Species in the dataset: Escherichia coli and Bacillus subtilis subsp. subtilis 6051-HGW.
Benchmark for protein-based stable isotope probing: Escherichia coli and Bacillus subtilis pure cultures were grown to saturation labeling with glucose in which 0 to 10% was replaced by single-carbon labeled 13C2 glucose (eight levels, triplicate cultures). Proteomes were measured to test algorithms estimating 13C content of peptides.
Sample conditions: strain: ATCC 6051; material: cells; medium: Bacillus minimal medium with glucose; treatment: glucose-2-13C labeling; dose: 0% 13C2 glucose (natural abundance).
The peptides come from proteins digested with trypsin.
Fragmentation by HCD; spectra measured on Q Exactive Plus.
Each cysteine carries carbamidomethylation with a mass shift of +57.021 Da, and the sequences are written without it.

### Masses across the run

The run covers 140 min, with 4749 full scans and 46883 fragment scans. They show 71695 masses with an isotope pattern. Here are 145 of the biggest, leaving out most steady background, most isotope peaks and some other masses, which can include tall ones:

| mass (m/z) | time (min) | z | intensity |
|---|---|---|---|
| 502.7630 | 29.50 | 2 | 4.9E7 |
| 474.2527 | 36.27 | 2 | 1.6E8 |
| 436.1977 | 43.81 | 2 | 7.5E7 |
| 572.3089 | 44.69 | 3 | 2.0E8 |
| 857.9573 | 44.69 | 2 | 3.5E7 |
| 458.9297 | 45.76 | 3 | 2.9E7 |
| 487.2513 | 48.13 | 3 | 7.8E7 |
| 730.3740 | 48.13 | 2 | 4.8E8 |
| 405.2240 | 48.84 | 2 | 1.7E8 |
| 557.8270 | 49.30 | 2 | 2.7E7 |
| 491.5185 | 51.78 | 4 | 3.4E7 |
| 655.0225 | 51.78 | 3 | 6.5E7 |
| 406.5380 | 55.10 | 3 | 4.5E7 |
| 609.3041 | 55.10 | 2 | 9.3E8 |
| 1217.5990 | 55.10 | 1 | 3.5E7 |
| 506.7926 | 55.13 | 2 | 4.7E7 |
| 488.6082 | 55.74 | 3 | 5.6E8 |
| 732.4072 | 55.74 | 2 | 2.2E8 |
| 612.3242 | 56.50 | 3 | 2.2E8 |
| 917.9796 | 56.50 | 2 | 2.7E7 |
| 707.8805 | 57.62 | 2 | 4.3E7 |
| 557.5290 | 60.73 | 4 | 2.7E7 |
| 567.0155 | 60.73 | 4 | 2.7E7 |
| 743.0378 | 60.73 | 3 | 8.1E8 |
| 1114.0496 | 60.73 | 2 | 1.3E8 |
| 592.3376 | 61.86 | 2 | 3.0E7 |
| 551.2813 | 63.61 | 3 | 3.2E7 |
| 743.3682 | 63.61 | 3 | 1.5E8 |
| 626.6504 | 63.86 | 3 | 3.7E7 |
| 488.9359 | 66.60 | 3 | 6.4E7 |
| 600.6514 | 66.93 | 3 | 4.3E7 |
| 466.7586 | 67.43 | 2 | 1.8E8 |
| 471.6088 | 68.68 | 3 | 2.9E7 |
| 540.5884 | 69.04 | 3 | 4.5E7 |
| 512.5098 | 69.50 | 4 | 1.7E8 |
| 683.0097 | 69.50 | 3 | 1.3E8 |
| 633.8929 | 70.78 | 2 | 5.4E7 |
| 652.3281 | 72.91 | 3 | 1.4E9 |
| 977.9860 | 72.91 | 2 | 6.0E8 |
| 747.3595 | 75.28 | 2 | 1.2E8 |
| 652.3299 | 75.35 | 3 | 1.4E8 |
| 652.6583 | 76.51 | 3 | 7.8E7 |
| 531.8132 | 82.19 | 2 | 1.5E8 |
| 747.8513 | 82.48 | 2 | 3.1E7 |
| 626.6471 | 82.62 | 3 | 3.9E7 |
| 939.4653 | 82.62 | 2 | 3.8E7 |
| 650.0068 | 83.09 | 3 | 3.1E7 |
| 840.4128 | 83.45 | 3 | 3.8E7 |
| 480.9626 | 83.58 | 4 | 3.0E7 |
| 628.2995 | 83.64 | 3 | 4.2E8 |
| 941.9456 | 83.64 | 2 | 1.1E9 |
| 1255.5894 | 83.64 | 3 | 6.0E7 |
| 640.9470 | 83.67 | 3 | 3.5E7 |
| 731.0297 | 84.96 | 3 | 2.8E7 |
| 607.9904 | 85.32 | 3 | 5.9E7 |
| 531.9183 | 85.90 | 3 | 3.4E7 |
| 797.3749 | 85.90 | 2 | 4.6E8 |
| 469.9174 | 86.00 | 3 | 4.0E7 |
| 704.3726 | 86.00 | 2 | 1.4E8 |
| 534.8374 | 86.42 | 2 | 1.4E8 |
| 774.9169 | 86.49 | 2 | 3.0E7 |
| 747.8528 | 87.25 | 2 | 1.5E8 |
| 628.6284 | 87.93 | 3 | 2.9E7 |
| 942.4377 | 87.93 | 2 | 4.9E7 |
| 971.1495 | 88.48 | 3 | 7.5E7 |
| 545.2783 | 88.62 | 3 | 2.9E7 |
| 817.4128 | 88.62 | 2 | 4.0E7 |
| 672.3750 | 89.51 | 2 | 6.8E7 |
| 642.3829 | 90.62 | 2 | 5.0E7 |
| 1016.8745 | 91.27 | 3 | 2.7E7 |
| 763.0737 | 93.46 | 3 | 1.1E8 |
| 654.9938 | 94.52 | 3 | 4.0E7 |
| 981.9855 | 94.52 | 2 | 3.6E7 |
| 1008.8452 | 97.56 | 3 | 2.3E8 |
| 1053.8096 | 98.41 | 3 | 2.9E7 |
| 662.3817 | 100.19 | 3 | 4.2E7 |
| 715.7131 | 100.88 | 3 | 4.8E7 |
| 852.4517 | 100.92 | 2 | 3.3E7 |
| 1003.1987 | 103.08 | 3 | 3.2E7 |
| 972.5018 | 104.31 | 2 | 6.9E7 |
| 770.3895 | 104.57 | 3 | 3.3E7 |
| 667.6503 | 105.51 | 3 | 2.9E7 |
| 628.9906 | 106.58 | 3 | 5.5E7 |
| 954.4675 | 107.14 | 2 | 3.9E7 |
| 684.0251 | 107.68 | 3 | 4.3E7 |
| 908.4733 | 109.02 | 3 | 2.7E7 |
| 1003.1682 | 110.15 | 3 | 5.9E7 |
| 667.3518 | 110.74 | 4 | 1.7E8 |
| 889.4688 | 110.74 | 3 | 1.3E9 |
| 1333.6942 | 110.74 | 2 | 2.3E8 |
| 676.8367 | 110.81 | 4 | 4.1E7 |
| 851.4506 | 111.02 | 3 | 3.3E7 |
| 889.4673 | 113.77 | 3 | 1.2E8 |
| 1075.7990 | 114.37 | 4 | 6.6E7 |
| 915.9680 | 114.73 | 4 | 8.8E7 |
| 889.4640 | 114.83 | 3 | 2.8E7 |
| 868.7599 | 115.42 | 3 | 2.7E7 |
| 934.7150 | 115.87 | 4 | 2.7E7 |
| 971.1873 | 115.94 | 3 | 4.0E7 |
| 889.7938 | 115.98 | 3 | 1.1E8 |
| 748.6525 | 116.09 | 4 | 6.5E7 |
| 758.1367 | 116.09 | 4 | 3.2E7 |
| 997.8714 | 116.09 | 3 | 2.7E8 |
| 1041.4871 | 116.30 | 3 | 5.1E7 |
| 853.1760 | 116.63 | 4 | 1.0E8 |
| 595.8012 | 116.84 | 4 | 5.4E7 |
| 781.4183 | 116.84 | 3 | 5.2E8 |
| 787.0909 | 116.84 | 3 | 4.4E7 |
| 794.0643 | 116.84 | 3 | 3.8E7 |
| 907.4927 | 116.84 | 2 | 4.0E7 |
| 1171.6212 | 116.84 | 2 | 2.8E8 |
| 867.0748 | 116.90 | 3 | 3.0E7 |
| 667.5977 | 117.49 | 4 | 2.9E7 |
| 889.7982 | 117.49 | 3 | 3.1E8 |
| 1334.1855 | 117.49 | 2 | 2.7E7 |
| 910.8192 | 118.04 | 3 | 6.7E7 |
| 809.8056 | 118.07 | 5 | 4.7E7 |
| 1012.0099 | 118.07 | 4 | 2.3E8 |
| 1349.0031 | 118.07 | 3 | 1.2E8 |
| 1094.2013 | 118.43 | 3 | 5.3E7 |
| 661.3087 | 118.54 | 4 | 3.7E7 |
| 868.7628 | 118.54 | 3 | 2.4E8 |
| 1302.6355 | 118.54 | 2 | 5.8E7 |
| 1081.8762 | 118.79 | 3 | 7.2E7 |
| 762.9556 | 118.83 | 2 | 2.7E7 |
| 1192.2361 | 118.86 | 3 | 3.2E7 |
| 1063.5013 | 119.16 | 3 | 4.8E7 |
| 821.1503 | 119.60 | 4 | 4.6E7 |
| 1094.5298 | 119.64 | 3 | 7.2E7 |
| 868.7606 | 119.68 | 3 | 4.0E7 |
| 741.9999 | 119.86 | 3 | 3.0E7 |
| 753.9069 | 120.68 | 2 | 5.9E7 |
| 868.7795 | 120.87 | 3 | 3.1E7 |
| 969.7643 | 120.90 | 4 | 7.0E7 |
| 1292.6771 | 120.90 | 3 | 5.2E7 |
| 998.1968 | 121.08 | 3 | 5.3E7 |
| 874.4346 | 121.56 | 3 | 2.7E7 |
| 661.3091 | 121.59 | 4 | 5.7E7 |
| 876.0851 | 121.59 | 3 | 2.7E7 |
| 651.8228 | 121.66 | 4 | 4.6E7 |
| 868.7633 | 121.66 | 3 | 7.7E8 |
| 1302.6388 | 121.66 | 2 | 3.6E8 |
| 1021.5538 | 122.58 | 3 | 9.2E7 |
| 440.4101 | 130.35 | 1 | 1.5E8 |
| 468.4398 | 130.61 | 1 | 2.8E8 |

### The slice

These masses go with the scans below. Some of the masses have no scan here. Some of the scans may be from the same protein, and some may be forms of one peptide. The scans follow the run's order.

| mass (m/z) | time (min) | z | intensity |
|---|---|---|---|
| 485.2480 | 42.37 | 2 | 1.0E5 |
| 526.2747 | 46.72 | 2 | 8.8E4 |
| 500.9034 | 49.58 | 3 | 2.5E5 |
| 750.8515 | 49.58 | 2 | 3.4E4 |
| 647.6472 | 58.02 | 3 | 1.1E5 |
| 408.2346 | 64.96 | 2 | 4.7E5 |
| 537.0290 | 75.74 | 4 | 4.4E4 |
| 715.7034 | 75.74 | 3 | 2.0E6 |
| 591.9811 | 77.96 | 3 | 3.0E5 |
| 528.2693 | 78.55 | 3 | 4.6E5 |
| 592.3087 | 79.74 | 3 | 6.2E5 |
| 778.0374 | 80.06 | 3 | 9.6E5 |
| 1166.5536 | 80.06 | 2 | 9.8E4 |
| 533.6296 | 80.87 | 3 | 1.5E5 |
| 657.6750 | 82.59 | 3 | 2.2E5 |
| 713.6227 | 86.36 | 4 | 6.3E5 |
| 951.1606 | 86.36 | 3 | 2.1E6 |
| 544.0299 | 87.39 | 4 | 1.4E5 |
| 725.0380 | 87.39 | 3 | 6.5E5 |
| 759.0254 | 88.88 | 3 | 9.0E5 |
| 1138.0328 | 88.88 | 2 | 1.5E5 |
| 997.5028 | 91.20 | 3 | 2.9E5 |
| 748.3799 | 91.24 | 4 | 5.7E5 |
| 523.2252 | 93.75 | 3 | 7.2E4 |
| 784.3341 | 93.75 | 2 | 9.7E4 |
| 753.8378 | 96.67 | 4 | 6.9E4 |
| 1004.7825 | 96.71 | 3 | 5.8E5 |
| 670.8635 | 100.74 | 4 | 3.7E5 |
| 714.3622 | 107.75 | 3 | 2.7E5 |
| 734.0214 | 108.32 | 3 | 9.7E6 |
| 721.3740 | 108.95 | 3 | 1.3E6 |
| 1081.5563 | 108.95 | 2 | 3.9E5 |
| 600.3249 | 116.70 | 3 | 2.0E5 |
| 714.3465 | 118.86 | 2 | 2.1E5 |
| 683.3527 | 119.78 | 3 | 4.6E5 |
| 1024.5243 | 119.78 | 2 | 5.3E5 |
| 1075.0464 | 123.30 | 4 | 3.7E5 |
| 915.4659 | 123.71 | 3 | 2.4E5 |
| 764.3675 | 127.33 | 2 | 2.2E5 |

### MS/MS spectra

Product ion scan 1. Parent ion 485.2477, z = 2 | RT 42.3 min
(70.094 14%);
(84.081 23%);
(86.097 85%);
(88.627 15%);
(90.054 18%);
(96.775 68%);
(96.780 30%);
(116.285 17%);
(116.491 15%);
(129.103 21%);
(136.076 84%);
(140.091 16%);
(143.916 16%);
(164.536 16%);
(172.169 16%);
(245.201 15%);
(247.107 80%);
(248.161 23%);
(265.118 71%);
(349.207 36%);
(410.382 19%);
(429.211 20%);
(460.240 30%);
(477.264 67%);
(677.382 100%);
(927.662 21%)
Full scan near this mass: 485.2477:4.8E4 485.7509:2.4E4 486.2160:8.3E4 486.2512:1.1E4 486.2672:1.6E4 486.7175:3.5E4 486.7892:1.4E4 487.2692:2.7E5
Best match: EYSIQTTK (confidence 0.99)
From: Glutamate synthase [NADPH] small chain (gltB, O34399)
Interpreted peaks: 248.16 y2; 349.21 y3; 477.26 y4; 677.38 y6; 129.10 y1-18; 460.24 y4-17; 265.12 a2; 84.08 imm. K-17; 86.10 imm. L/I; 136.08 imm. Y

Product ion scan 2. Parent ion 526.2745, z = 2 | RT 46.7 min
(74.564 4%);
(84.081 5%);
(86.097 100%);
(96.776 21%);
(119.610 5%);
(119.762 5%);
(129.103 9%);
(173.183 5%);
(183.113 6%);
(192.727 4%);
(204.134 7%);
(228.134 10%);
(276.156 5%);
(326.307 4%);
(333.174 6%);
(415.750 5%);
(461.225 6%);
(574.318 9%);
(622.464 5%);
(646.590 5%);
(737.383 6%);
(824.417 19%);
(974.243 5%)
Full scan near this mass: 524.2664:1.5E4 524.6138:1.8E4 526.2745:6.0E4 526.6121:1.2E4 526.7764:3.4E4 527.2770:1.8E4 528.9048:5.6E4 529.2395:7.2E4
Best match: INSYLQEGK (confidence 0.99)
From: Flagellar protein FliL (fliL, P23452)
Interpreted peaks: 204.13 y2; 333.17 y3; 574.32 y5; 737.38 y6; 824.42 y7; 228.13 b2; 129.10 y1-18; 84.08 imm. K-17; 86.10 imm. L/I

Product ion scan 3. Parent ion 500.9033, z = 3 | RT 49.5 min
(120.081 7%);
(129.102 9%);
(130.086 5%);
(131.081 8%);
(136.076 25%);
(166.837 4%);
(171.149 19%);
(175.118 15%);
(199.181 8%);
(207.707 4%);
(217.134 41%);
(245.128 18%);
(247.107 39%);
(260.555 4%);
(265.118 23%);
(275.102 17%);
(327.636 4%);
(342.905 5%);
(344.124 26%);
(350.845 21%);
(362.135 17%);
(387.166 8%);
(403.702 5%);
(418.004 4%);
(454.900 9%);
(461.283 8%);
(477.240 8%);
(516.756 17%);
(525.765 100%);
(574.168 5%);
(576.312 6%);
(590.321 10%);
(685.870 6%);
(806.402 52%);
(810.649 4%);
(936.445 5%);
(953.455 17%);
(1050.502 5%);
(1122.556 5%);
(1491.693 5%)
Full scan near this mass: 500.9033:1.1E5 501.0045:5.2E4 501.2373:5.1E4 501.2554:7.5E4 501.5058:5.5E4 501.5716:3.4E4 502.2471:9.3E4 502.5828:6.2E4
Best match: EYSAPFSEEASKR (confidence 0.99)
From: Glutamate synthase [NADPH] small chain (gltB, O34399)
Interpreted peaks: 175.12 y1; 461.28 y4; 590.32 y5; 806.40 y7; 403.70 y7(2+); 953.46 y8; 477.24 y8(2+); 1050.50 y9; 525.77 y9(2+); 936.45 y8-17; 516.76 y9-18(2+); 275.10 b2-18; 362.14 b3-18; 265.12 a2; 217.13 internal PF-28; 245.13 internal PF; 120.08 imm. F; 136.08 imm. Y

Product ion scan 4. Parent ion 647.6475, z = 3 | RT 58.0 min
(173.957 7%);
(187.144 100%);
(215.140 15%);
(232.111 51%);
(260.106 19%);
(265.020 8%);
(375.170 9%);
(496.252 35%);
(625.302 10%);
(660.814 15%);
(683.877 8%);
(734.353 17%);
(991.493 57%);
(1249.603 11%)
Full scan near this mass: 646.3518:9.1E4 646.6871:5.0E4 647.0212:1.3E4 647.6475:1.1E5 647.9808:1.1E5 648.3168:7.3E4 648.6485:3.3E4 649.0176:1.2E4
Best match: TICVFAGSNPGGNEAYKR (confidence 0.90)
From: LOG family protein YvdD (yvdD, O06986)
Interpreted peaks: 991.49 y9; 496.25 y9(2+); 1249.60 y12; 625.30 y12(2+); 660.81 y13(2+); 734.35 y14(2+); 215.14 b2; 375.17 b3; 187.14 a2; 232.11 internal CV-28; 260.11 internal CV

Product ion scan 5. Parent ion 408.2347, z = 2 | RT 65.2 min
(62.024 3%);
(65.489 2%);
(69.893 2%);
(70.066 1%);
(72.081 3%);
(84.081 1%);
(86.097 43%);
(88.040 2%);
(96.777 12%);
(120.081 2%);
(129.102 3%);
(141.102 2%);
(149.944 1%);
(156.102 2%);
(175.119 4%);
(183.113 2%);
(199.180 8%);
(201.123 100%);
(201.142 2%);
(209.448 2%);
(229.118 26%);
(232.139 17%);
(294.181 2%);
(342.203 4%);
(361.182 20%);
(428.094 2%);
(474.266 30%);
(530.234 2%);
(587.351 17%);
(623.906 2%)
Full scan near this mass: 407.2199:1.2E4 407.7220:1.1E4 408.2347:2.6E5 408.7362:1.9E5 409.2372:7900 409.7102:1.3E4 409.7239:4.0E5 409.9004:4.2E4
Best match: DLLIEGR (confidence 0.98)
From: Glutamate synthase [NADPH] small chain (gltB, O34399)
Interpreted peaks: 175.12 y1; 232.14 y2; 361.18 y3; 474.27 y4; 587.35 y5; 294.18 y5(2+); 229.12 b2; 342.20 b3; 88.04 a1; 201.12 a2; 86.10 imm. L/I

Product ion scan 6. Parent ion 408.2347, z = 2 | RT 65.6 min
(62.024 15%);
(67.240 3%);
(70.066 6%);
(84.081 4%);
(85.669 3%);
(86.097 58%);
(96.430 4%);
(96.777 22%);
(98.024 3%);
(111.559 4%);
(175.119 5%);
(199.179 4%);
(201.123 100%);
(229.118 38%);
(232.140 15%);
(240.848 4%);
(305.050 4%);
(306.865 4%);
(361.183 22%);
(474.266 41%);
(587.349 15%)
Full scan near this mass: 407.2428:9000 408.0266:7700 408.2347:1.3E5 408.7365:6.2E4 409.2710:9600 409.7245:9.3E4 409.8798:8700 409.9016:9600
The same precursor as scan 5 and at about the same time. Recurring here: scan 5's b2, y1, y2, y3, y4 and y5.
Best match: DLLIEGR (confidence 0.99)
From: Glutamate synthase [NADPH] small chain (gltB, O34399)
Interpreted peaks: 175.12 y1; 232.14 y2; 361.18 y3; 474.27 y4; 587.35 y5; 229.12 b2; 201.12 a2; 86.10 imm. L/I

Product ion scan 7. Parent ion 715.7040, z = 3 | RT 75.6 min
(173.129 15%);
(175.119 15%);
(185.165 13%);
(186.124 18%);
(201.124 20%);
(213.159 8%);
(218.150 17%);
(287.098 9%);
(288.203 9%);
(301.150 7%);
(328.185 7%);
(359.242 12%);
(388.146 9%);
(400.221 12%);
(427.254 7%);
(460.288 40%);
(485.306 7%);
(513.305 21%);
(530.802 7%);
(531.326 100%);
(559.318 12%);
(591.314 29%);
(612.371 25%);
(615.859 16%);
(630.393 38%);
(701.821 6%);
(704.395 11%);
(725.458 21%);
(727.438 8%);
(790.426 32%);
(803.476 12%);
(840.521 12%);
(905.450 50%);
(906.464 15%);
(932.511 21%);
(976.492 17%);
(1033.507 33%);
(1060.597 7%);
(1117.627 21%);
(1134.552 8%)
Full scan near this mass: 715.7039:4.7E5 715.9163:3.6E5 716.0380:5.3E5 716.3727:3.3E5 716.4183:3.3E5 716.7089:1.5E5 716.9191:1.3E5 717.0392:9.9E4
Best match: GKDVIVIGGGDTGADCVATALR (confidence 0.99)
From: Glutamate synthase [NADPH] small chain (gltB, O34399)
Interpreted peaks: 175.12 y1; 288.20 y2; 359.24 y3; 460.29 y4; 531.33 y5; 630.39 y6; 790.43 y7; 905.45 y8; 976.49 y9; 1033.51 y10; 1134.55 y11; 186.12 b2; 301.15 b3; 400.22 b4; 513.31 b5; 612.37 b6; 725.46 b7; 701.82 y15-18(2+); 485.31 a5; 185.17 internal VI-28; 213.16 internal VI; 287.10 internal GGGD; 328.19 internal DVI; 427.25 internal DVIV
Looks chimeric with: SLIGKEVLPFEAK, 2+, precursor 715.92. Ions: 201.12 b2; 218.15 y2; 591.31 y5; 704.40 y6; 727.44 b7; 840.52 b8; 932.51 y8; 1117.63 y10

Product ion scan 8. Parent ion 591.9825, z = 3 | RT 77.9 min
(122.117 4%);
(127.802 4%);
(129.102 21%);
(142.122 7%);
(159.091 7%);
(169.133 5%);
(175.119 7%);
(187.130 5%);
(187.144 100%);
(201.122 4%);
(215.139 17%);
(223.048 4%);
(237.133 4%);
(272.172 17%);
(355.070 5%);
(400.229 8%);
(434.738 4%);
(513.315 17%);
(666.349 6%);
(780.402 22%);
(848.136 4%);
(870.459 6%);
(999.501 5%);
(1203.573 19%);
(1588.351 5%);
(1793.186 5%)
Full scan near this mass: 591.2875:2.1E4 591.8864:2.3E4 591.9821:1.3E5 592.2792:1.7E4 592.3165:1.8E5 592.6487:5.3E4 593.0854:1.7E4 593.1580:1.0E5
Best match: TIIDKGFENGWIQPR (confidence 0.99)
From: Glutamate synthase [NADPH] small chain (gltB, O34399)
Interpreted peaks: 175.12 y1; 272.17 y2; 400.23 y3; 513.32 y4; 870.46 y7; 999.50 y8; 666.35 y11(2+); 780.40 y13(2+); 215.14 b2; 187.14 a2; 159.09 imm. W

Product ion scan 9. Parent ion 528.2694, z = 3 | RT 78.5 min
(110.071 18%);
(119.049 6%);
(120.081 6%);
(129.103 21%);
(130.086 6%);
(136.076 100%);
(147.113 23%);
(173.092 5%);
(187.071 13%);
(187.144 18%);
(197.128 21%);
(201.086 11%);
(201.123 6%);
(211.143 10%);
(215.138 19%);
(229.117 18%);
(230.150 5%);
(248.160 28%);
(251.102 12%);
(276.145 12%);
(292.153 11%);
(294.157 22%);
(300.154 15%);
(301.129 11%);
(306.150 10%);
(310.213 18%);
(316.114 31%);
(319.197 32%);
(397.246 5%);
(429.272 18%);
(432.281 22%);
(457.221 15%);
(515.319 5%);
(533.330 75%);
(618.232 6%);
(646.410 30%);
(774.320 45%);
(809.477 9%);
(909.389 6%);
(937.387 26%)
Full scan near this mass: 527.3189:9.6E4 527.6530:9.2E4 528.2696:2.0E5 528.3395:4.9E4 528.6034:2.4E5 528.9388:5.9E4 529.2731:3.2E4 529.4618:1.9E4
Best match: GVHYAMDYLTLATK (confidence 0.99)
From: Glutamate synthase [NADPH] small chain (gltB, O34399)
Interpreted peaks: 147.11 y1; 248.16 y2; 319.20 y3; 432.28 y4; 533.33 y5; 646.41 y6; 809.48 y7; 294.16 b3; 457.22 b4; 774.32 b7; 937.39 b8; 130.09 y1-17; 230.15 y2-18; 515.32 y5-18; 276.15 b3-18; 129.10 a2; 909.39 a8; 173.09 internal AT; 187.14 internal LT-28; 197.13 internal LT-18; 215.14 internal LT; 301.13 internal HY; 110.07 imm. H; 136.08 imm. Y

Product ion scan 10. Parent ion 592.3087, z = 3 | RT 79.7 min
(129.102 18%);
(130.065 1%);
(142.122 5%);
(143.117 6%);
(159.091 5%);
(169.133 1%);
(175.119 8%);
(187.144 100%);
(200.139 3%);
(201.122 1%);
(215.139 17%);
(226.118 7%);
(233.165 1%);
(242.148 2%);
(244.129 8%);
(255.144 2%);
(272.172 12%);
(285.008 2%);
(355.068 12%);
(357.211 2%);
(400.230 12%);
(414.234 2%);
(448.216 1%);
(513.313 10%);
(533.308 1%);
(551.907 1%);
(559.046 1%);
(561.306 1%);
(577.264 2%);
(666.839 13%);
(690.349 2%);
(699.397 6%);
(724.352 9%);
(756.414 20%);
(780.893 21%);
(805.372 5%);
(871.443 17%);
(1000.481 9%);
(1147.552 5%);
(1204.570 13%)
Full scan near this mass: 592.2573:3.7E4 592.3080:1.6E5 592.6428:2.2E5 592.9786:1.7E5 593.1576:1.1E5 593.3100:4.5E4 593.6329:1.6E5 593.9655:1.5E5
Relative to scan 8, the neutral mass is about 0.98 Da heavier. The peaks in common include that scan's b2, y1, y2, y3 and y4. Moved by the same mass, divided by the ion's charge: that scan's y7 to 871.44, y8 to 1000.48, y11(2+) to 666.84, y13(2+) to 780.89.
Best match: TIIDKGFEN(deam)GWIQPR (confidence 0.99)
From: Glutamate synthase [NADPH] small chain (gltB, O34399)
Interpreted peaks: 175.12 y1; 272.17 y2; 400.23 y3; 513.31 y4; 699.40 y5; 756.41 y6; 871.44 y7; 1000.48 y8; 1147.55 y9; 1204.57 y10; 666.84 y11(2+); 724.35 y12(2+); 780.89 y13(2+); 215.14 b2; 255.14 y2-17; 187.14 a2; 226.12 internal QP; 242.15 internal IQ; 244.13 internal DK; 357.21 internal IDK; 414.23 internal IDKG; 448.22 internal DKGF; 159.09 imm. W

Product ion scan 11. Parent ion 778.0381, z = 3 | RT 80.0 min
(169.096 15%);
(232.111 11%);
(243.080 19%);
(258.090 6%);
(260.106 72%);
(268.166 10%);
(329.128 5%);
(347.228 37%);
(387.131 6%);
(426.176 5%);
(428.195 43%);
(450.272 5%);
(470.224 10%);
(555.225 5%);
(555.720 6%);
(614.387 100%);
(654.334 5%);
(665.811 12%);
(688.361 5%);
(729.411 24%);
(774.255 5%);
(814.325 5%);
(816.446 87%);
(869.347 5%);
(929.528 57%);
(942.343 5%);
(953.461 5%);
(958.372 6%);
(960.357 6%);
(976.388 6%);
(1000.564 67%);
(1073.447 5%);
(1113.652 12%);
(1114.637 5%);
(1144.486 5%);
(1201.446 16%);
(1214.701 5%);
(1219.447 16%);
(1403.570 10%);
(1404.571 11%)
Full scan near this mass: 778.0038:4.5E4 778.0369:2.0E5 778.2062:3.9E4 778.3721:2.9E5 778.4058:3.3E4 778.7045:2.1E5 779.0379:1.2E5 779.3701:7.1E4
Best match: VCPAPCEGSCTLAISDPAVSIK (confidence 0.99)
From: Glutamate synthase [NADPH] small chain (gltB, O34399)
Interpreted peaks: 347.23 y3; 614.39 y6; 729.41 y7; 816.45 y8; 929.53 y9; 1000.56 y10; 1113.65 y11; 1214.70 y12; 260.11 b2; 428.20 b4; 814.33 b7; 958.37 b9; 1219.45 b11; 1403.57 b13; 1201.45 b11-18; 232.11 a2; 169.10 internal PA; 258.09 internal CP; 268.17 internal PAV; 329.13 internal CPA; 387.13 internal PCE; 555.23 internal PAPCE; 1404.57 b13 13C

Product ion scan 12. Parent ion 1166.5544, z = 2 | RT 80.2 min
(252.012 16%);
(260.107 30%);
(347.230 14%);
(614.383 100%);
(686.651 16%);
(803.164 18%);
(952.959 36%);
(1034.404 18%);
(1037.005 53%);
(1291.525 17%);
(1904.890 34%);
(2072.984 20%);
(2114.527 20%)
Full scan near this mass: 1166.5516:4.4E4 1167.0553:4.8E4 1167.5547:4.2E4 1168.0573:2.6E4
The same neutral mass as scan 11, at another charge and at about the same time. The peaks in common include that scan's b2, y3 and y6.
Best match: VCPAPCEGSCTLAISDPAVSIK (confidence 0.60)
From: Glutamate synthase [NADPH] small chain (gltB, O34399), if the peptide is right
Interpreted peaks: 347.23 y3; 614.38 y6; 1904.89 y18; 952.96 y18(2+); 2072.98 y20; 1037.01 y20(2+); 260.11 b2

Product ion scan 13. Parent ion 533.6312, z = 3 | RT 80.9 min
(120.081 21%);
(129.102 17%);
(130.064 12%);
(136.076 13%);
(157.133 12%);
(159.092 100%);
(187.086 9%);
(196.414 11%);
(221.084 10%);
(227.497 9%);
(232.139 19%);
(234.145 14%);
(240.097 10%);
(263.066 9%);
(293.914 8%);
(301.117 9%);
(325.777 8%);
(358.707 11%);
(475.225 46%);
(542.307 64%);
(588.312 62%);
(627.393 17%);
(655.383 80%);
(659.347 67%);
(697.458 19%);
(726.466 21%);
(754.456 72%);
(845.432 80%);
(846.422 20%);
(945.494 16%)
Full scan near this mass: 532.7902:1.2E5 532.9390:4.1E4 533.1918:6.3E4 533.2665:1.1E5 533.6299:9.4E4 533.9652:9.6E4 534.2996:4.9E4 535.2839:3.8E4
Best match: RGQSLIVWAINEGR (confidence 0.99)
From: Glutamate synthase [NADPH] small chain (gltB, O34399)
Interpreted peaks: 232.14 y2; 475.23 y4; 588.31 y5; 659.35 y6; 845.43 y7; 542.31 b5; 655.38 b6; 754.46 b7; 627.39 a6; 726.47 a7; 301.12 internal NEG; 159.09 imm. W

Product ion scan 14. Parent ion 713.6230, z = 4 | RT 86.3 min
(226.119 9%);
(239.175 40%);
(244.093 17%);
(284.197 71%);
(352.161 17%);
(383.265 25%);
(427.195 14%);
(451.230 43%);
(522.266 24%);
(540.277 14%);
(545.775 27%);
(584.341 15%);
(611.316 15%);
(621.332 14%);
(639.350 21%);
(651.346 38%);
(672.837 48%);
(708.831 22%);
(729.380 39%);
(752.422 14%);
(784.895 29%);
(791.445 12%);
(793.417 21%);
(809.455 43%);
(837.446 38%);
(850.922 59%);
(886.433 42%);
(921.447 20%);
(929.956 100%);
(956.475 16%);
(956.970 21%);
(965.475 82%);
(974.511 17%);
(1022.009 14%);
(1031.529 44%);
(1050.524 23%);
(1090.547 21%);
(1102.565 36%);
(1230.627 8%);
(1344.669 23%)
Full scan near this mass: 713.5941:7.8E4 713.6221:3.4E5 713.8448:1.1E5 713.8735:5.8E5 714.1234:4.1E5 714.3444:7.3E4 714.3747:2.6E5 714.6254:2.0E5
Best match: VAIVGSGPAGLASADQLNQAGHSVTVFER (confidence 0.99)
From: Glutamate synthase [NADPH] small chain (gltB, O34399)
Interpreted peaks: 451.23 y3; 226.12 y3(2+); 651.35 y5; 837.45 y7; 974.51 y8; 1031.53 y9; 1102.57 y10; 1230.63 y11; 1344.67 y12; 672.84 y12(2+); 729.38 y13(2+); 793.42 y14(2+); 850.92 y15(2+); 886.43 y16(2+); 929.96 y17(2+); 965.48 y18(2+); 1022.01 y19(2+); 1050.52 y20(2+); 284.20 b3; 383.27 b4; 584.34 b7; 752.42 b9; 809.46 b10; 784.90 y14-17(2+); 921.45 y17-17(2+); 956.48 y18-18(2+); 956.97 y18-17(2+); 791.45 b10-18; 244.09 internal DQ

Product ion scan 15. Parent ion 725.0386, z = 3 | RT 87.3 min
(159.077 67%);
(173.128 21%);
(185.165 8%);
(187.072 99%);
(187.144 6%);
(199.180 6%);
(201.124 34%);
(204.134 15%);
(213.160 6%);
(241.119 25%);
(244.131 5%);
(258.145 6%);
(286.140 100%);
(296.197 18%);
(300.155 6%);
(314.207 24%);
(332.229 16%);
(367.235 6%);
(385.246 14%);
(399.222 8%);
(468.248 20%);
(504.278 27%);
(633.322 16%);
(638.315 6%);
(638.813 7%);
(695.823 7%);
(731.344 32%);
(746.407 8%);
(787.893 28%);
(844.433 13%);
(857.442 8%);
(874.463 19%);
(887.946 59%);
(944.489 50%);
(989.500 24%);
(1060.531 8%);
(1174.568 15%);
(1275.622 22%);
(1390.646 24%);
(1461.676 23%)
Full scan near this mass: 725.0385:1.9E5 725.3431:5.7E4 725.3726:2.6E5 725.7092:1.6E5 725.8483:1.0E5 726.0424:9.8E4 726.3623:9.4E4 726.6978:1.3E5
Best match: DAVISLLADTNADQIEGDKGK (confidence 0.99)
From: Flagellar protein FliL (fliL, P23452)
Interpreted peaks: 204.13 y2; 332.23 y3; 504.28 y5; 633.32 y6; 746.41 y7; 874.46 y8; 989.50 y9; 1060.53 y10; 1174.57 y11; 1275.62 y12; 638.32 y12(2+); 1390.65 y13; 695.82 y13(2+); 1461.68 y14; 731.34 y14(2+); 787.89 y15(2+); 844.43 y16(2+); 887.95 y17(2+); 944.49 y18(2+); 187.07 b2; 286.14 b3; 399.22 b4; 244.13 y5-17(2+); 857.44 y8-17; 468.25 b5-18; 159.08 a2; 258.15 a3; 173.13 internal IS-28; 185.17 internal VI-28; 201.12 internal IS; 213.16 internal VI; 296.20 internal ISL-18; 300.16 internal LAD; 314.21 internal ISL; 385.25 internal SLLA; 638.81 y12(2+) 13C

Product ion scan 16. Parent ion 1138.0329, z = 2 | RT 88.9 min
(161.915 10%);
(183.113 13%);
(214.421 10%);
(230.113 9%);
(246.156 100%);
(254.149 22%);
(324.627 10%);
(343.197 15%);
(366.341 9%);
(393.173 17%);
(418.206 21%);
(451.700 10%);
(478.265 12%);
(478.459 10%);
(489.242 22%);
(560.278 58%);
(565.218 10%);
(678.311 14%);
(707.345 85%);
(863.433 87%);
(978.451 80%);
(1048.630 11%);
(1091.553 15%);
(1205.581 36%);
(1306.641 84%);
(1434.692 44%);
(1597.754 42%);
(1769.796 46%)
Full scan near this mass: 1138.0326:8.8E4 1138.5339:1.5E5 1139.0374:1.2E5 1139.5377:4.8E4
Best match: ISAAYGDYQTNIDGVFAAGDAR (confidence 0.99)
From: Glutamate synthase [NADPH] small chain (gltB, O34399)
Interpreted peaks: 246.16 y2; 418.21 y4; 489.24 y5; 560.28 y6; 707.35 y7; 863.43 y9; 978.45 y10; 1091.55 y11; 1205.58 y12; 1306.64 y13; 1434.69 y14; 1597.75 y15; 1769.80 y17; 343.20 b4; 678.31 b7; 183.11 b2-18; 254.15 b3-18; 230.11 internal QT; 393.17 internal YQT

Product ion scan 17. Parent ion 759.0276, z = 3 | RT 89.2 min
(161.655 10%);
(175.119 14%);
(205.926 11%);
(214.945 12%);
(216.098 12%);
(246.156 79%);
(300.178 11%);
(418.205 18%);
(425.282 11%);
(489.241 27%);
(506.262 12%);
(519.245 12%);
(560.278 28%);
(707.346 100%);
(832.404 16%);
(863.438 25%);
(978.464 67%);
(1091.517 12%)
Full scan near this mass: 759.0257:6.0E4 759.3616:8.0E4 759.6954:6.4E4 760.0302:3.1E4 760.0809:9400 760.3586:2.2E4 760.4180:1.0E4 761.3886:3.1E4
The same neutral mass as scan 16, at another charge and at about the same time. Shared peaks include that scan's y2, y4, y5, y6, y7, y9 and y10.
Best match: ISAAYGDYQTNIDGVFAAGDAR (confidence 0.90)
From: Glutamate synthase [NADPH] small chain (gltB, O34399)
Interpreted peaks: 175.12 y1; 246.16 y2; 418.21 y4; 489.24 y5; 560.28 y6; 707.35 y7; 863.44 y9; 978.46 y10; 506.26 b5; 216.10 internal TN

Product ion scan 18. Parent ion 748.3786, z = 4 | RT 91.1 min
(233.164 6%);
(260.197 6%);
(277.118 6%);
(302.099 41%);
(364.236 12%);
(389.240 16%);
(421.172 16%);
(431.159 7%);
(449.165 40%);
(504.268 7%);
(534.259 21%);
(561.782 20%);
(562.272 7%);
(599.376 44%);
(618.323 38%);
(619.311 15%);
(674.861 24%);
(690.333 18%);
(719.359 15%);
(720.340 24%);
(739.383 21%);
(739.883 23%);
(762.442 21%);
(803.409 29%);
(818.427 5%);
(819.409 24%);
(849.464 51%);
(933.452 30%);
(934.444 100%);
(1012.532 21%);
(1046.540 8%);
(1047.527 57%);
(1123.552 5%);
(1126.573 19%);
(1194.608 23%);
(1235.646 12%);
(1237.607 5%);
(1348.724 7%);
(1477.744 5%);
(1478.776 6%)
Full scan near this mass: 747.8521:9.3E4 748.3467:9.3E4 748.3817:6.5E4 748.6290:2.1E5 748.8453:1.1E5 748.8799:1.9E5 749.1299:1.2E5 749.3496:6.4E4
Best match: LIHSSSRPDELIEQMQNYSYPILEK (confidence 0.99)
From: LOG family protein YvdD (yvdD, O06986)
Interpreted peaks: 389.24 y3; 599.38 y5; 762.44 y6; 849.46 y7; 1012.53 y8; 1126.57 y9; 364.24 b3; 561.78 b10(2+); 1235.65 b11; 618.32 b11(2+); 1348.72 b12; 674.86 b12(2+); 1477.74 b13; 739.38 b13(2+); 803.41 b14(2+); 1237.61 y10-17; 619.31 y10-17(2+); 739.88 b13(2+) 13C

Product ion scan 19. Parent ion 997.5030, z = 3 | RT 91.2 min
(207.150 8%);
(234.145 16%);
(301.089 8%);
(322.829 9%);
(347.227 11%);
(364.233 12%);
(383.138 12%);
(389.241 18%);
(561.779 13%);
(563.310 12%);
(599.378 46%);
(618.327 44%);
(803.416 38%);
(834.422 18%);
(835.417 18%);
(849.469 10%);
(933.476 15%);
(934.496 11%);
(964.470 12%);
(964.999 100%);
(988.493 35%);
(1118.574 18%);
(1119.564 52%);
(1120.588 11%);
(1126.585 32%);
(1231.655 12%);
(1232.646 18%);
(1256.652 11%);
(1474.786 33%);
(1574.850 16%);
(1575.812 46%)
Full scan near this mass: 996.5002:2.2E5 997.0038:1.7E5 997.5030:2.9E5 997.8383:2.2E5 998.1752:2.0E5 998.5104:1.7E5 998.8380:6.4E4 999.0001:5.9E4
Same neutral mass as scan 18, at another charge and at about the same time. Shared peaks include scan 18's b3, b10(2+), b11(2+), b14(2+), y3, y5, y7 and y9.
Best match: LIHSSSRPDELIEQMQNYSYPILEK (confidence 0.90)
From: LOG family protein YvdD (yvdD, O06986)
Interpreted peaks: 389.24 y3; 599.38 y5; 849.47 y7; 1126.59 y9; 364.23 b3; 561.78 b10(2+); 618.33 b11(2+); 803.42 b14(2+)

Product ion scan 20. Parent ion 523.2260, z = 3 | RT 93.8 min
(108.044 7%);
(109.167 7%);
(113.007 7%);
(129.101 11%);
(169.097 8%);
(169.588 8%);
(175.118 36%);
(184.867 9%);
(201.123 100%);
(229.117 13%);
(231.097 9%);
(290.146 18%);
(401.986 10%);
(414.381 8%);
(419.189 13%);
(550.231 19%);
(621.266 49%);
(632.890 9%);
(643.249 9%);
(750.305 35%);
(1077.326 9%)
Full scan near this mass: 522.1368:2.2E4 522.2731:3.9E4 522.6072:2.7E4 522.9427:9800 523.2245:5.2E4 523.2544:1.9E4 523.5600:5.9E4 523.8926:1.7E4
Best match: DIMTEEVEAMEDR (confidence 0.99)
From: Motility protein A (motA, P28611)
Interpreted peaks: 175.12 y1; 290.15 y2; 419.19 y3; 550.23 y4; 621.27 y5; 750.31 y6; 229.12 b2; 201.12 a2; 231.10 internal TE

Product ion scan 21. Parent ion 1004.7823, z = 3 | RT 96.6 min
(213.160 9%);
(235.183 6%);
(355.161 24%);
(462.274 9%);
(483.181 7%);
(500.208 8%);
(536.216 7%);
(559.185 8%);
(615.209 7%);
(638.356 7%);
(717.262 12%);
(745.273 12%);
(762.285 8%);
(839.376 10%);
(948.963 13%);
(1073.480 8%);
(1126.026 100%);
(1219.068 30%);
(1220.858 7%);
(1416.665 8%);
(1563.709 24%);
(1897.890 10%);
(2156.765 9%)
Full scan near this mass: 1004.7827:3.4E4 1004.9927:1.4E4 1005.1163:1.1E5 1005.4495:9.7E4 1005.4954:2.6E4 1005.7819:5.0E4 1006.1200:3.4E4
Best match: TNDNMWPEQPHVFTLEYAYEEAEAK (confidence 0.90)
From: Glutamate synthase [NADPH] small chain (gltB, O34399)
Interpreted peaks: 839.38 y7; 1073.48 y9; 1416.67 y12; 1563.71 y13; 948.96 y16(2+); 1126.03 y19(2+); 1219.07 y20(2+); 762.29 b6; 559.19 b5-17; 745.27 b6-17; 355.16 internal PEQ

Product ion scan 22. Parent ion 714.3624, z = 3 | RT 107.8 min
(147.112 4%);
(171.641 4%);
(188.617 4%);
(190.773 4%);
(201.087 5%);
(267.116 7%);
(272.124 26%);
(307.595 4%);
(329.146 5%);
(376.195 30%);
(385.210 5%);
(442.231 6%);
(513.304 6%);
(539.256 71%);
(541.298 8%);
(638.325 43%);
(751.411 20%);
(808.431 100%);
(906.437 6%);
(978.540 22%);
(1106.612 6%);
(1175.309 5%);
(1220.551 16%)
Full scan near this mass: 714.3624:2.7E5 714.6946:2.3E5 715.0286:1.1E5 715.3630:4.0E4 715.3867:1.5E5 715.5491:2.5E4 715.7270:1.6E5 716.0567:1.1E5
Best match: AAELGVYMAEQGIGLVYGGSR (confidence 0.99)
From: LOG family protein YvdD (yvdD, O06986)
Interpreted peaks: 376.20 y4; 539.26 y5; 638.33 y6; 751.41 y7; 808.43 y8; 978.54 y10; 1106.61 y11; 272.12 b3; 385.21 b4; 442.23 b5; 541.30 b6; 906.44 b9; 1220.55 b12; 513.30 a6; 201.09 internal AE; 329.15 internal AEQ

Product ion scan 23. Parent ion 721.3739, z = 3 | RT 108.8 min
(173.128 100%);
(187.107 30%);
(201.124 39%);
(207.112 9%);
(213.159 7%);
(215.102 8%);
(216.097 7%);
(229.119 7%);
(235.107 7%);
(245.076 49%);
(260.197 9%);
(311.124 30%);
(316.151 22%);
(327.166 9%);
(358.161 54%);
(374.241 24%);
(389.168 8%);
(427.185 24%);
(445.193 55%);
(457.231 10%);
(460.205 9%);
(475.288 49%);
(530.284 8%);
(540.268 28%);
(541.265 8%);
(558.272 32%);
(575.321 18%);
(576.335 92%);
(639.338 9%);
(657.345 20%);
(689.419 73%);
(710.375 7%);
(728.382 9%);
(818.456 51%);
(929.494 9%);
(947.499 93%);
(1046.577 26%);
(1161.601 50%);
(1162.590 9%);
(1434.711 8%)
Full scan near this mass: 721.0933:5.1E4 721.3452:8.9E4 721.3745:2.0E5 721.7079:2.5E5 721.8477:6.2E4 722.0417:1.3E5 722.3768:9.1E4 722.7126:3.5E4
Best match: SIDEIVASSVDVEEITTNLK (confidence 0.99)
From: Flagellar protein FliL (fliL, P23452)
Interpreted peaks: 260.20 y2; 374.24 y3; 475.29 y4; 576.34 y5; 689.42 y6; 818.46 y7; 947.50 y8; 1046.58 y9; 1161.60 y10; 201.12 b2; 316.15 b3; 445.19 b4; 558.27 b5; 657.35 b6; 728.38 b7; 929.49 y8-18; 427.19 b4-18; 540.27 b5-18; 639.34 b6-18; 710.38 b7-18; 173.13 a2; 530.28 a5; 187.11 internal SV; 213.16 internal IV; 215.10 internal VD; 216.10 internal TN; 229.12 internal ID; 245.08 internal DE; 358.16 internal IDE; 389.17 internal SSVD; 457.23 internal DEIV

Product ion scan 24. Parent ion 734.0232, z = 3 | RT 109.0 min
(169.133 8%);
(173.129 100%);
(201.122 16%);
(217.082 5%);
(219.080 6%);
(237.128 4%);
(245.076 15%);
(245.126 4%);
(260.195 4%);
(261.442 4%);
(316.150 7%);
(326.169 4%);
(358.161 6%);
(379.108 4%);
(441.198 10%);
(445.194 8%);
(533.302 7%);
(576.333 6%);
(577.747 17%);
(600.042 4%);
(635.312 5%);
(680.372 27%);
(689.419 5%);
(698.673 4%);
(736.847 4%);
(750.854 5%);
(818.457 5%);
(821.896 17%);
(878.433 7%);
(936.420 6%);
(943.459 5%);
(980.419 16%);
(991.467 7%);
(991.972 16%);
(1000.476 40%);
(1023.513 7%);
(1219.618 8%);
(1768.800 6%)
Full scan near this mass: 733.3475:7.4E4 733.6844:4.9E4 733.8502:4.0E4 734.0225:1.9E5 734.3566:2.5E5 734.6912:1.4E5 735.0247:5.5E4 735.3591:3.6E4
Best match: SIDEIVASSVDVEEITTNLK, carrying a calcium ion in place of two protons (+37.947 Da) at an undetermined site (confidence 0.40)
From: Flagellar protein FliL (fliL, P23452), if the peptide is right
Interpreted peaks: 260.20 y2; 576.33 y5; 689.42 y6; 818.46 y7; 736.85 y13(2+); 821.90 y15(2+); 878.43 y16(2+); 1000.48 y18(2+); 201.12 b2; 316.15 b3; 445.19 b4; 991.47 y18-18(2+); 991.97 y18-17(2+); 173.13 a2; 217.08 internal DE-28; 245.08 internal DE; 358.16 internal IDE

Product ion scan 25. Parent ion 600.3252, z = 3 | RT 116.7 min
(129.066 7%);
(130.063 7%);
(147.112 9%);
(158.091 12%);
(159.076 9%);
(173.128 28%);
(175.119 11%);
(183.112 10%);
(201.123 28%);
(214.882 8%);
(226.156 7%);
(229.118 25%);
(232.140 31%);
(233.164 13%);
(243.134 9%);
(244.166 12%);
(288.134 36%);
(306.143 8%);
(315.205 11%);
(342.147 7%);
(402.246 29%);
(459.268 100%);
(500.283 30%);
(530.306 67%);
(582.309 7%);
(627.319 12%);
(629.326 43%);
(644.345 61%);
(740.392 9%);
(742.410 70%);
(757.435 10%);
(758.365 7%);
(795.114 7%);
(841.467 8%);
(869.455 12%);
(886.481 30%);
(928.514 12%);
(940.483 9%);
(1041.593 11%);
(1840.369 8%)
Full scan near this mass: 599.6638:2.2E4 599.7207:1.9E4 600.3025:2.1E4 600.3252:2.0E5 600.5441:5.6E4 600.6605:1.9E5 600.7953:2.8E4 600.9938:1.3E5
Best match: EVMIEGVLSVLEGQAPK (confidence 0.99)
From: Motility protein A (motA, P28611)
Interpreted peaks: 147.11 y1; 244.17 y2; 315.21 y3; 500.28 y5; 629.33 y6; 742.41 y7; 841.47 y8; 928.51 y9; 1041.59 y10; 229.12 b2; 758.37 b7; 226.16 y2-18; 342.15 b3-18; 940.48 b9-18; 201.12 a2

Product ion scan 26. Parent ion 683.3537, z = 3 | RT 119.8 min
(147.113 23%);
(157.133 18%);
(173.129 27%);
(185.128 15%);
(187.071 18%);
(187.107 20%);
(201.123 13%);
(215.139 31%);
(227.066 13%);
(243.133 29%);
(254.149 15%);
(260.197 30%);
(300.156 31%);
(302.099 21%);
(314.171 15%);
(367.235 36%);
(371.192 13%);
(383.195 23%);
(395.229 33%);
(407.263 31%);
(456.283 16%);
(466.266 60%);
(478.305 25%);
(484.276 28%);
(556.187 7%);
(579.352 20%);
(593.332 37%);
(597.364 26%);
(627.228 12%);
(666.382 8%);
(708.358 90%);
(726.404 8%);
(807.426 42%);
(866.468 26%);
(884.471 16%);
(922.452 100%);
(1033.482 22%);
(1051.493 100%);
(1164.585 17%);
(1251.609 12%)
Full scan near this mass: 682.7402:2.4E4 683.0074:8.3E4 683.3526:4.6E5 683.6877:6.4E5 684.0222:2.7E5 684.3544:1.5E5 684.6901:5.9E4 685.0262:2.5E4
Best match: EGLLALEASIEDVDDAFLK (confidence 0.99)
From: Motility protein A (motA, P28611)
Interpreted peaks: 147.11 y1; 260.20 y2; 407.26 y3; 478.31 y4; 593.33 y5; 708.36 y6; 807.43 y7; 922.45 y8; 1051.49 y9; 1164.59 y10; 1251.61 y11; 187.07 b2; 300.16 b3; 484.28 b5; 597.36 b6; 726.40 b7; 884.47 b9; 1033.48 y9-18; 395.23 b4-18; 466.27 b5-18; 579.35 b6-18; 866.47 b9-18; 456.28 a5; 157.13 internal LA-28; 173.13 internal SI-28; 185.13 internal LA; 201.12 internal SI; 215.14 internal LE-28; 243.13 internal LE; 302.10 internal DDA; 314.17 internal ALE

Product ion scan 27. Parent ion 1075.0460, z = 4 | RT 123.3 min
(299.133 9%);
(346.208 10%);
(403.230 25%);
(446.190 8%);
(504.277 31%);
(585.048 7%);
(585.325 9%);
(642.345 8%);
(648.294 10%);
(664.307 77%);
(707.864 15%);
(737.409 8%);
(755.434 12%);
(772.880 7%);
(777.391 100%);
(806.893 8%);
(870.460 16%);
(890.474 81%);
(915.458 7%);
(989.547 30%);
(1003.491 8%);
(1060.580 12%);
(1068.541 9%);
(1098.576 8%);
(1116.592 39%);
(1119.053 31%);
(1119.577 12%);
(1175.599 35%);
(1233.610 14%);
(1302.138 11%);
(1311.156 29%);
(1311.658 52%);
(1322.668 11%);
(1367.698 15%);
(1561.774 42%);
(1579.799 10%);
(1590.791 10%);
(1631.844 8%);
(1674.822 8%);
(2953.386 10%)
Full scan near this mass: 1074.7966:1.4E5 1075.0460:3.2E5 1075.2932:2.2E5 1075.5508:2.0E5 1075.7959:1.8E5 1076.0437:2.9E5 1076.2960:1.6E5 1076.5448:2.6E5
Best match: LLTQEGIDFVTNTEIGVDITADELKEQFDAVILCTGAQK via the M+2 peak (confidence 0.85); LLTQEGIDFVTN(deam)TEIGVDITADELKEQFDAVILCTGAQK via the M+1 peak (confidence 0.10)
From: Glutamate synthase [NADPH] small chain (gltB, O34399)
Interpreted peaks for the leading candidate: 346.21 y3; 403.23 y4; 504.28 y5; 664.31 y6; 777.39 y7; 890.47 y8; 989.55 y9; 1060.58 y10; 1175.60 y11; 1322.67 y12; 1068.54 y19(2+); 1119.05 y20(2+); 1311.16 y24(2+); 1367.70 y25(2+); 585.33 b5; 642.35 b6; 755.43 b7; 870.46 b8; 1116.59 b10; 1561.77 b14; 1098.58 b10-18; 446.19 internal TNTE; 1311.66 y24(2+) 13C

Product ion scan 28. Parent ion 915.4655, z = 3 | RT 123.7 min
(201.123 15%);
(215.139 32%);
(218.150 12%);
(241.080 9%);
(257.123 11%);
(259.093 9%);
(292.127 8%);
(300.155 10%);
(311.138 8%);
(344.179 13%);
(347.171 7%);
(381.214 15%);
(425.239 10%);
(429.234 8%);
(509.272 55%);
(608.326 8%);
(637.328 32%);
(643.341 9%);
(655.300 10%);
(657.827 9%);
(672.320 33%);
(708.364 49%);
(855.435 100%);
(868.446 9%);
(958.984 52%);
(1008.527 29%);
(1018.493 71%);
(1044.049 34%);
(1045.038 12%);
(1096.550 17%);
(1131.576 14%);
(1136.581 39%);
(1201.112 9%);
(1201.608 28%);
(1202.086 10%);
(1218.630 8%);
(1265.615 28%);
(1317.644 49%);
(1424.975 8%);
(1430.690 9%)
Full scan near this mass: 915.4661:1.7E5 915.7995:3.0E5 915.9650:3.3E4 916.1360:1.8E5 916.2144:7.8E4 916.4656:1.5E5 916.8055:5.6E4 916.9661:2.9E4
Best match: SILDNEPVIDFALGELYFAQGAYAK (confidence 0.99)
From: TPR repeat-containing protein YpiA (ypiA, P54389)
Interpreted peaks: 218.15 y2; 381.21 y3; 509.27 y5; 637.33 y6; 708.36 y7; 855.44 y8; 1018.49 y9; 1131.58 y10; 1317.64 y12; 201.12 b2; 429.23 b4; 672.32 b6; 868.45 b8; 1096.55 b10; 655.30 b6-17; 257.12 internal AQG; 292.13 internal GAY; 300.16 internal LGE; 311.14 internal YF; 347.17 internal FAQ; 425.24 internal PVID; 643.34 internal PVIDFA

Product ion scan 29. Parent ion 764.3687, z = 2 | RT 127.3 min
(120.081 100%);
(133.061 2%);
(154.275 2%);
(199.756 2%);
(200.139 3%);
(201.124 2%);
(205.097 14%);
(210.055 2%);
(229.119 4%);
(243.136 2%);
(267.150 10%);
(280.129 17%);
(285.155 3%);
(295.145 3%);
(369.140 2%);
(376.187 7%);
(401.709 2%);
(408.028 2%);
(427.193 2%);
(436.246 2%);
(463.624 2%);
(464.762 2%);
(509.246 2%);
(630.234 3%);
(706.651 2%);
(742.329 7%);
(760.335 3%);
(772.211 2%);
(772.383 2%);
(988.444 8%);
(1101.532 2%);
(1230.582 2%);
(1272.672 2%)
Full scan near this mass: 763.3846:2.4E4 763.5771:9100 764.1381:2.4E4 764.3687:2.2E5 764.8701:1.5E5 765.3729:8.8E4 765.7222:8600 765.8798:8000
Best match: ESSTAGNILDLFFGG (confidence 0.90)
From: Uncharacterized protein YpzJ (ypzJ, C0H447)
Interpreted peaks: 133.06 y2; 280.13 y3; 427.19 y4; 760.34 b8; 988.44 b10; 1101.53 b11; 630.23 b7-17; 742.33 b8-18; 1230.58 b12-18; 285.16 internal GNI; 120.08 imm. F

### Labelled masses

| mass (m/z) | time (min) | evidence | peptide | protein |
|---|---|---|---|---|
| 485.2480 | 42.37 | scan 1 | EYSIQTTK | gltB |
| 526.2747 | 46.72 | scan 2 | INSYLQEGK | fliL |
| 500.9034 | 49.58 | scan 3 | EYSAPFSEEASKR | gltB |
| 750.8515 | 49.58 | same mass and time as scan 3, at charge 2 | EYSAPFSEEASKR | gltB |
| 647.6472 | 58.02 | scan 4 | TICVFAGSNPGGNEAYKR | yvdD |
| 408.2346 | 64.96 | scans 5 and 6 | DLLIEGR | gltB |
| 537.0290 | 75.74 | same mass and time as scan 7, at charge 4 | GKDVIVIGGGDTGADCVATALR | gltB |
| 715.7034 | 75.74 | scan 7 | GKDVIVIGGGDTGADCVATALR | gltB |
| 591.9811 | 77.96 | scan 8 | TIIDKGFENGWIQPR | gltB |
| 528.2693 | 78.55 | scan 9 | GVHYAMDYLTLATK | gltB |
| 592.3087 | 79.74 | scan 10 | TIIDKGFEN(deam)GWIQPR | gltB |
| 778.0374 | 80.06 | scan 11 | VCPAPCEGSCTLAISDPAVSIK | gltB |
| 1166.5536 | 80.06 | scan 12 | VCPAPCEGSCTLAISDPAVSIK (uncertain) | gltB, if the peptide is right |
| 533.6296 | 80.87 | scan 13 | RGQSLIVWAINEGR | gltB |
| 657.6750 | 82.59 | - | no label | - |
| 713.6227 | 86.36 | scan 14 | VAIVGSGPAGLASADQLNQAGHSVTVFER | gltB |
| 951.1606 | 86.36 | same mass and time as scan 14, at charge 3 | VAIVGSGPAGLASADQLNQAGHSVTVFER | gltB |
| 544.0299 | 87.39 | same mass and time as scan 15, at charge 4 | DAVISLLADTNADQIEGDKGK | fliL |
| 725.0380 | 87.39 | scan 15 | DAVISLLADTNADQIEGDKGK | fliL |
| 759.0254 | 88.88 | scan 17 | ISAAYGDYQTNIDGVFAAGDAR | gltB |
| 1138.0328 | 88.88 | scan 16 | ISAAYGDYQTNIDGVFAAGDAR | gltB |
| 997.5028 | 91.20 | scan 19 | LIHSSSRPDELIEQMQNYSYPILEK | yvdD |
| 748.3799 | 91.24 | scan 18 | LIHSSSRPDELIEQMQNYSYPILEK | yvdD |
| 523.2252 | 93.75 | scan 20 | DIMTEEVEAMEDR | motA |
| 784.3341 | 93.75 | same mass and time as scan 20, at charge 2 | DIMTEEVEAMEDR | motA |
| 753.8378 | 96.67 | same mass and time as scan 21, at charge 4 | TNDNMWPEQPHVFTLEYAYEEAEAK | gltB |
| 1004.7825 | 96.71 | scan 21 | TNDNMWPEQPHVFTLEYAYEEAEAK | gltB |
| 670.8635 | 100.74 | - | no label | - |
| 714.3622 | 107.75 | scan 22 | AAELGVYMAEQGIGLVYGGSR | yvdD |
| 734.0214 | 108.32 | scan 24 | SIDEIVASSVDVEEITTNLK plus a calcium ion in place of two protons (+37.947 Da), site not determined (only a guess) | fliL, if the peptide is right |
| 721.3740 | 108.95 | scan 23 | SIDEIVASSVDVEEITTNLK | fliL |
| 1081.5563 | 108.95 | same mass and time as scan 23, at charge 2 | SIDEIVASSVDVEEITTNLK | fliL |
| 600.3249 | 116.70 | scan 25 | EVMIEGVLSVLEGQAPK | motA |
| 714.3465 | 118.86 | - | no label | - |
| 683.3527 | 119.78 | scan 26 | EGLLALEASIEDVDDAFLK | motA |
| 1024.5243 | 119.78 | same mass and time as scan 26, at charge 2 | EGLLALEASIEDVDDAFLK | motA |
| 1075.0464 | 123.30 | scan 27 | LLTQEGIDFVTNTEIGVDITADELKEQFDAVILCTGAQK via the M+2 peak | gltB |
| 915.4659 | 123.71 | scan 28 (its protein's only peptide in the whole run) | SILDNEPVIDFALGELYFAQGAYAK | ypiA (rests on one peptide) |
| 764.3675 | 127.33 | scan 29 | ESSTAGNILDLFFGG | ypzJ |

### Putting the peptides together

- Scans 1, 3, 5, 6, 7, 8, 9, 10, 11, 13, 14, 16, 17, 21 and 27: 12 peptides of Glutamate synthase [NADPH] small chain (gltB, O34399). These scans cover residues 29-41, 105-126, 131-145, 155-183, 211-249, 252-258, 262-275, 292-313, 333-357, 364-371 and 441-476 of its 493 residues. Scan 12 may belong here too.
- Scans 2, 15 and 23: 3 peptides of Flagellar protein FliL (fliL, P23452). These scans cover residues 39-58, 89-109 and 120-128 of its 140 residues. Scan 24 may belong here too.
- Scans 4, 18, 19 and 22: 3 peptides of LOG family protein YvdD (yvdD, O06986). These scans cover residues 3-20, 22-42 and 162-186 of its 191 residues.
- Scans 20, 25 and 26: 3 peptides of Motility protein A (motA, P28611). These scans cover residues 92-110, 127-139 and 220-236 of its 270 residues.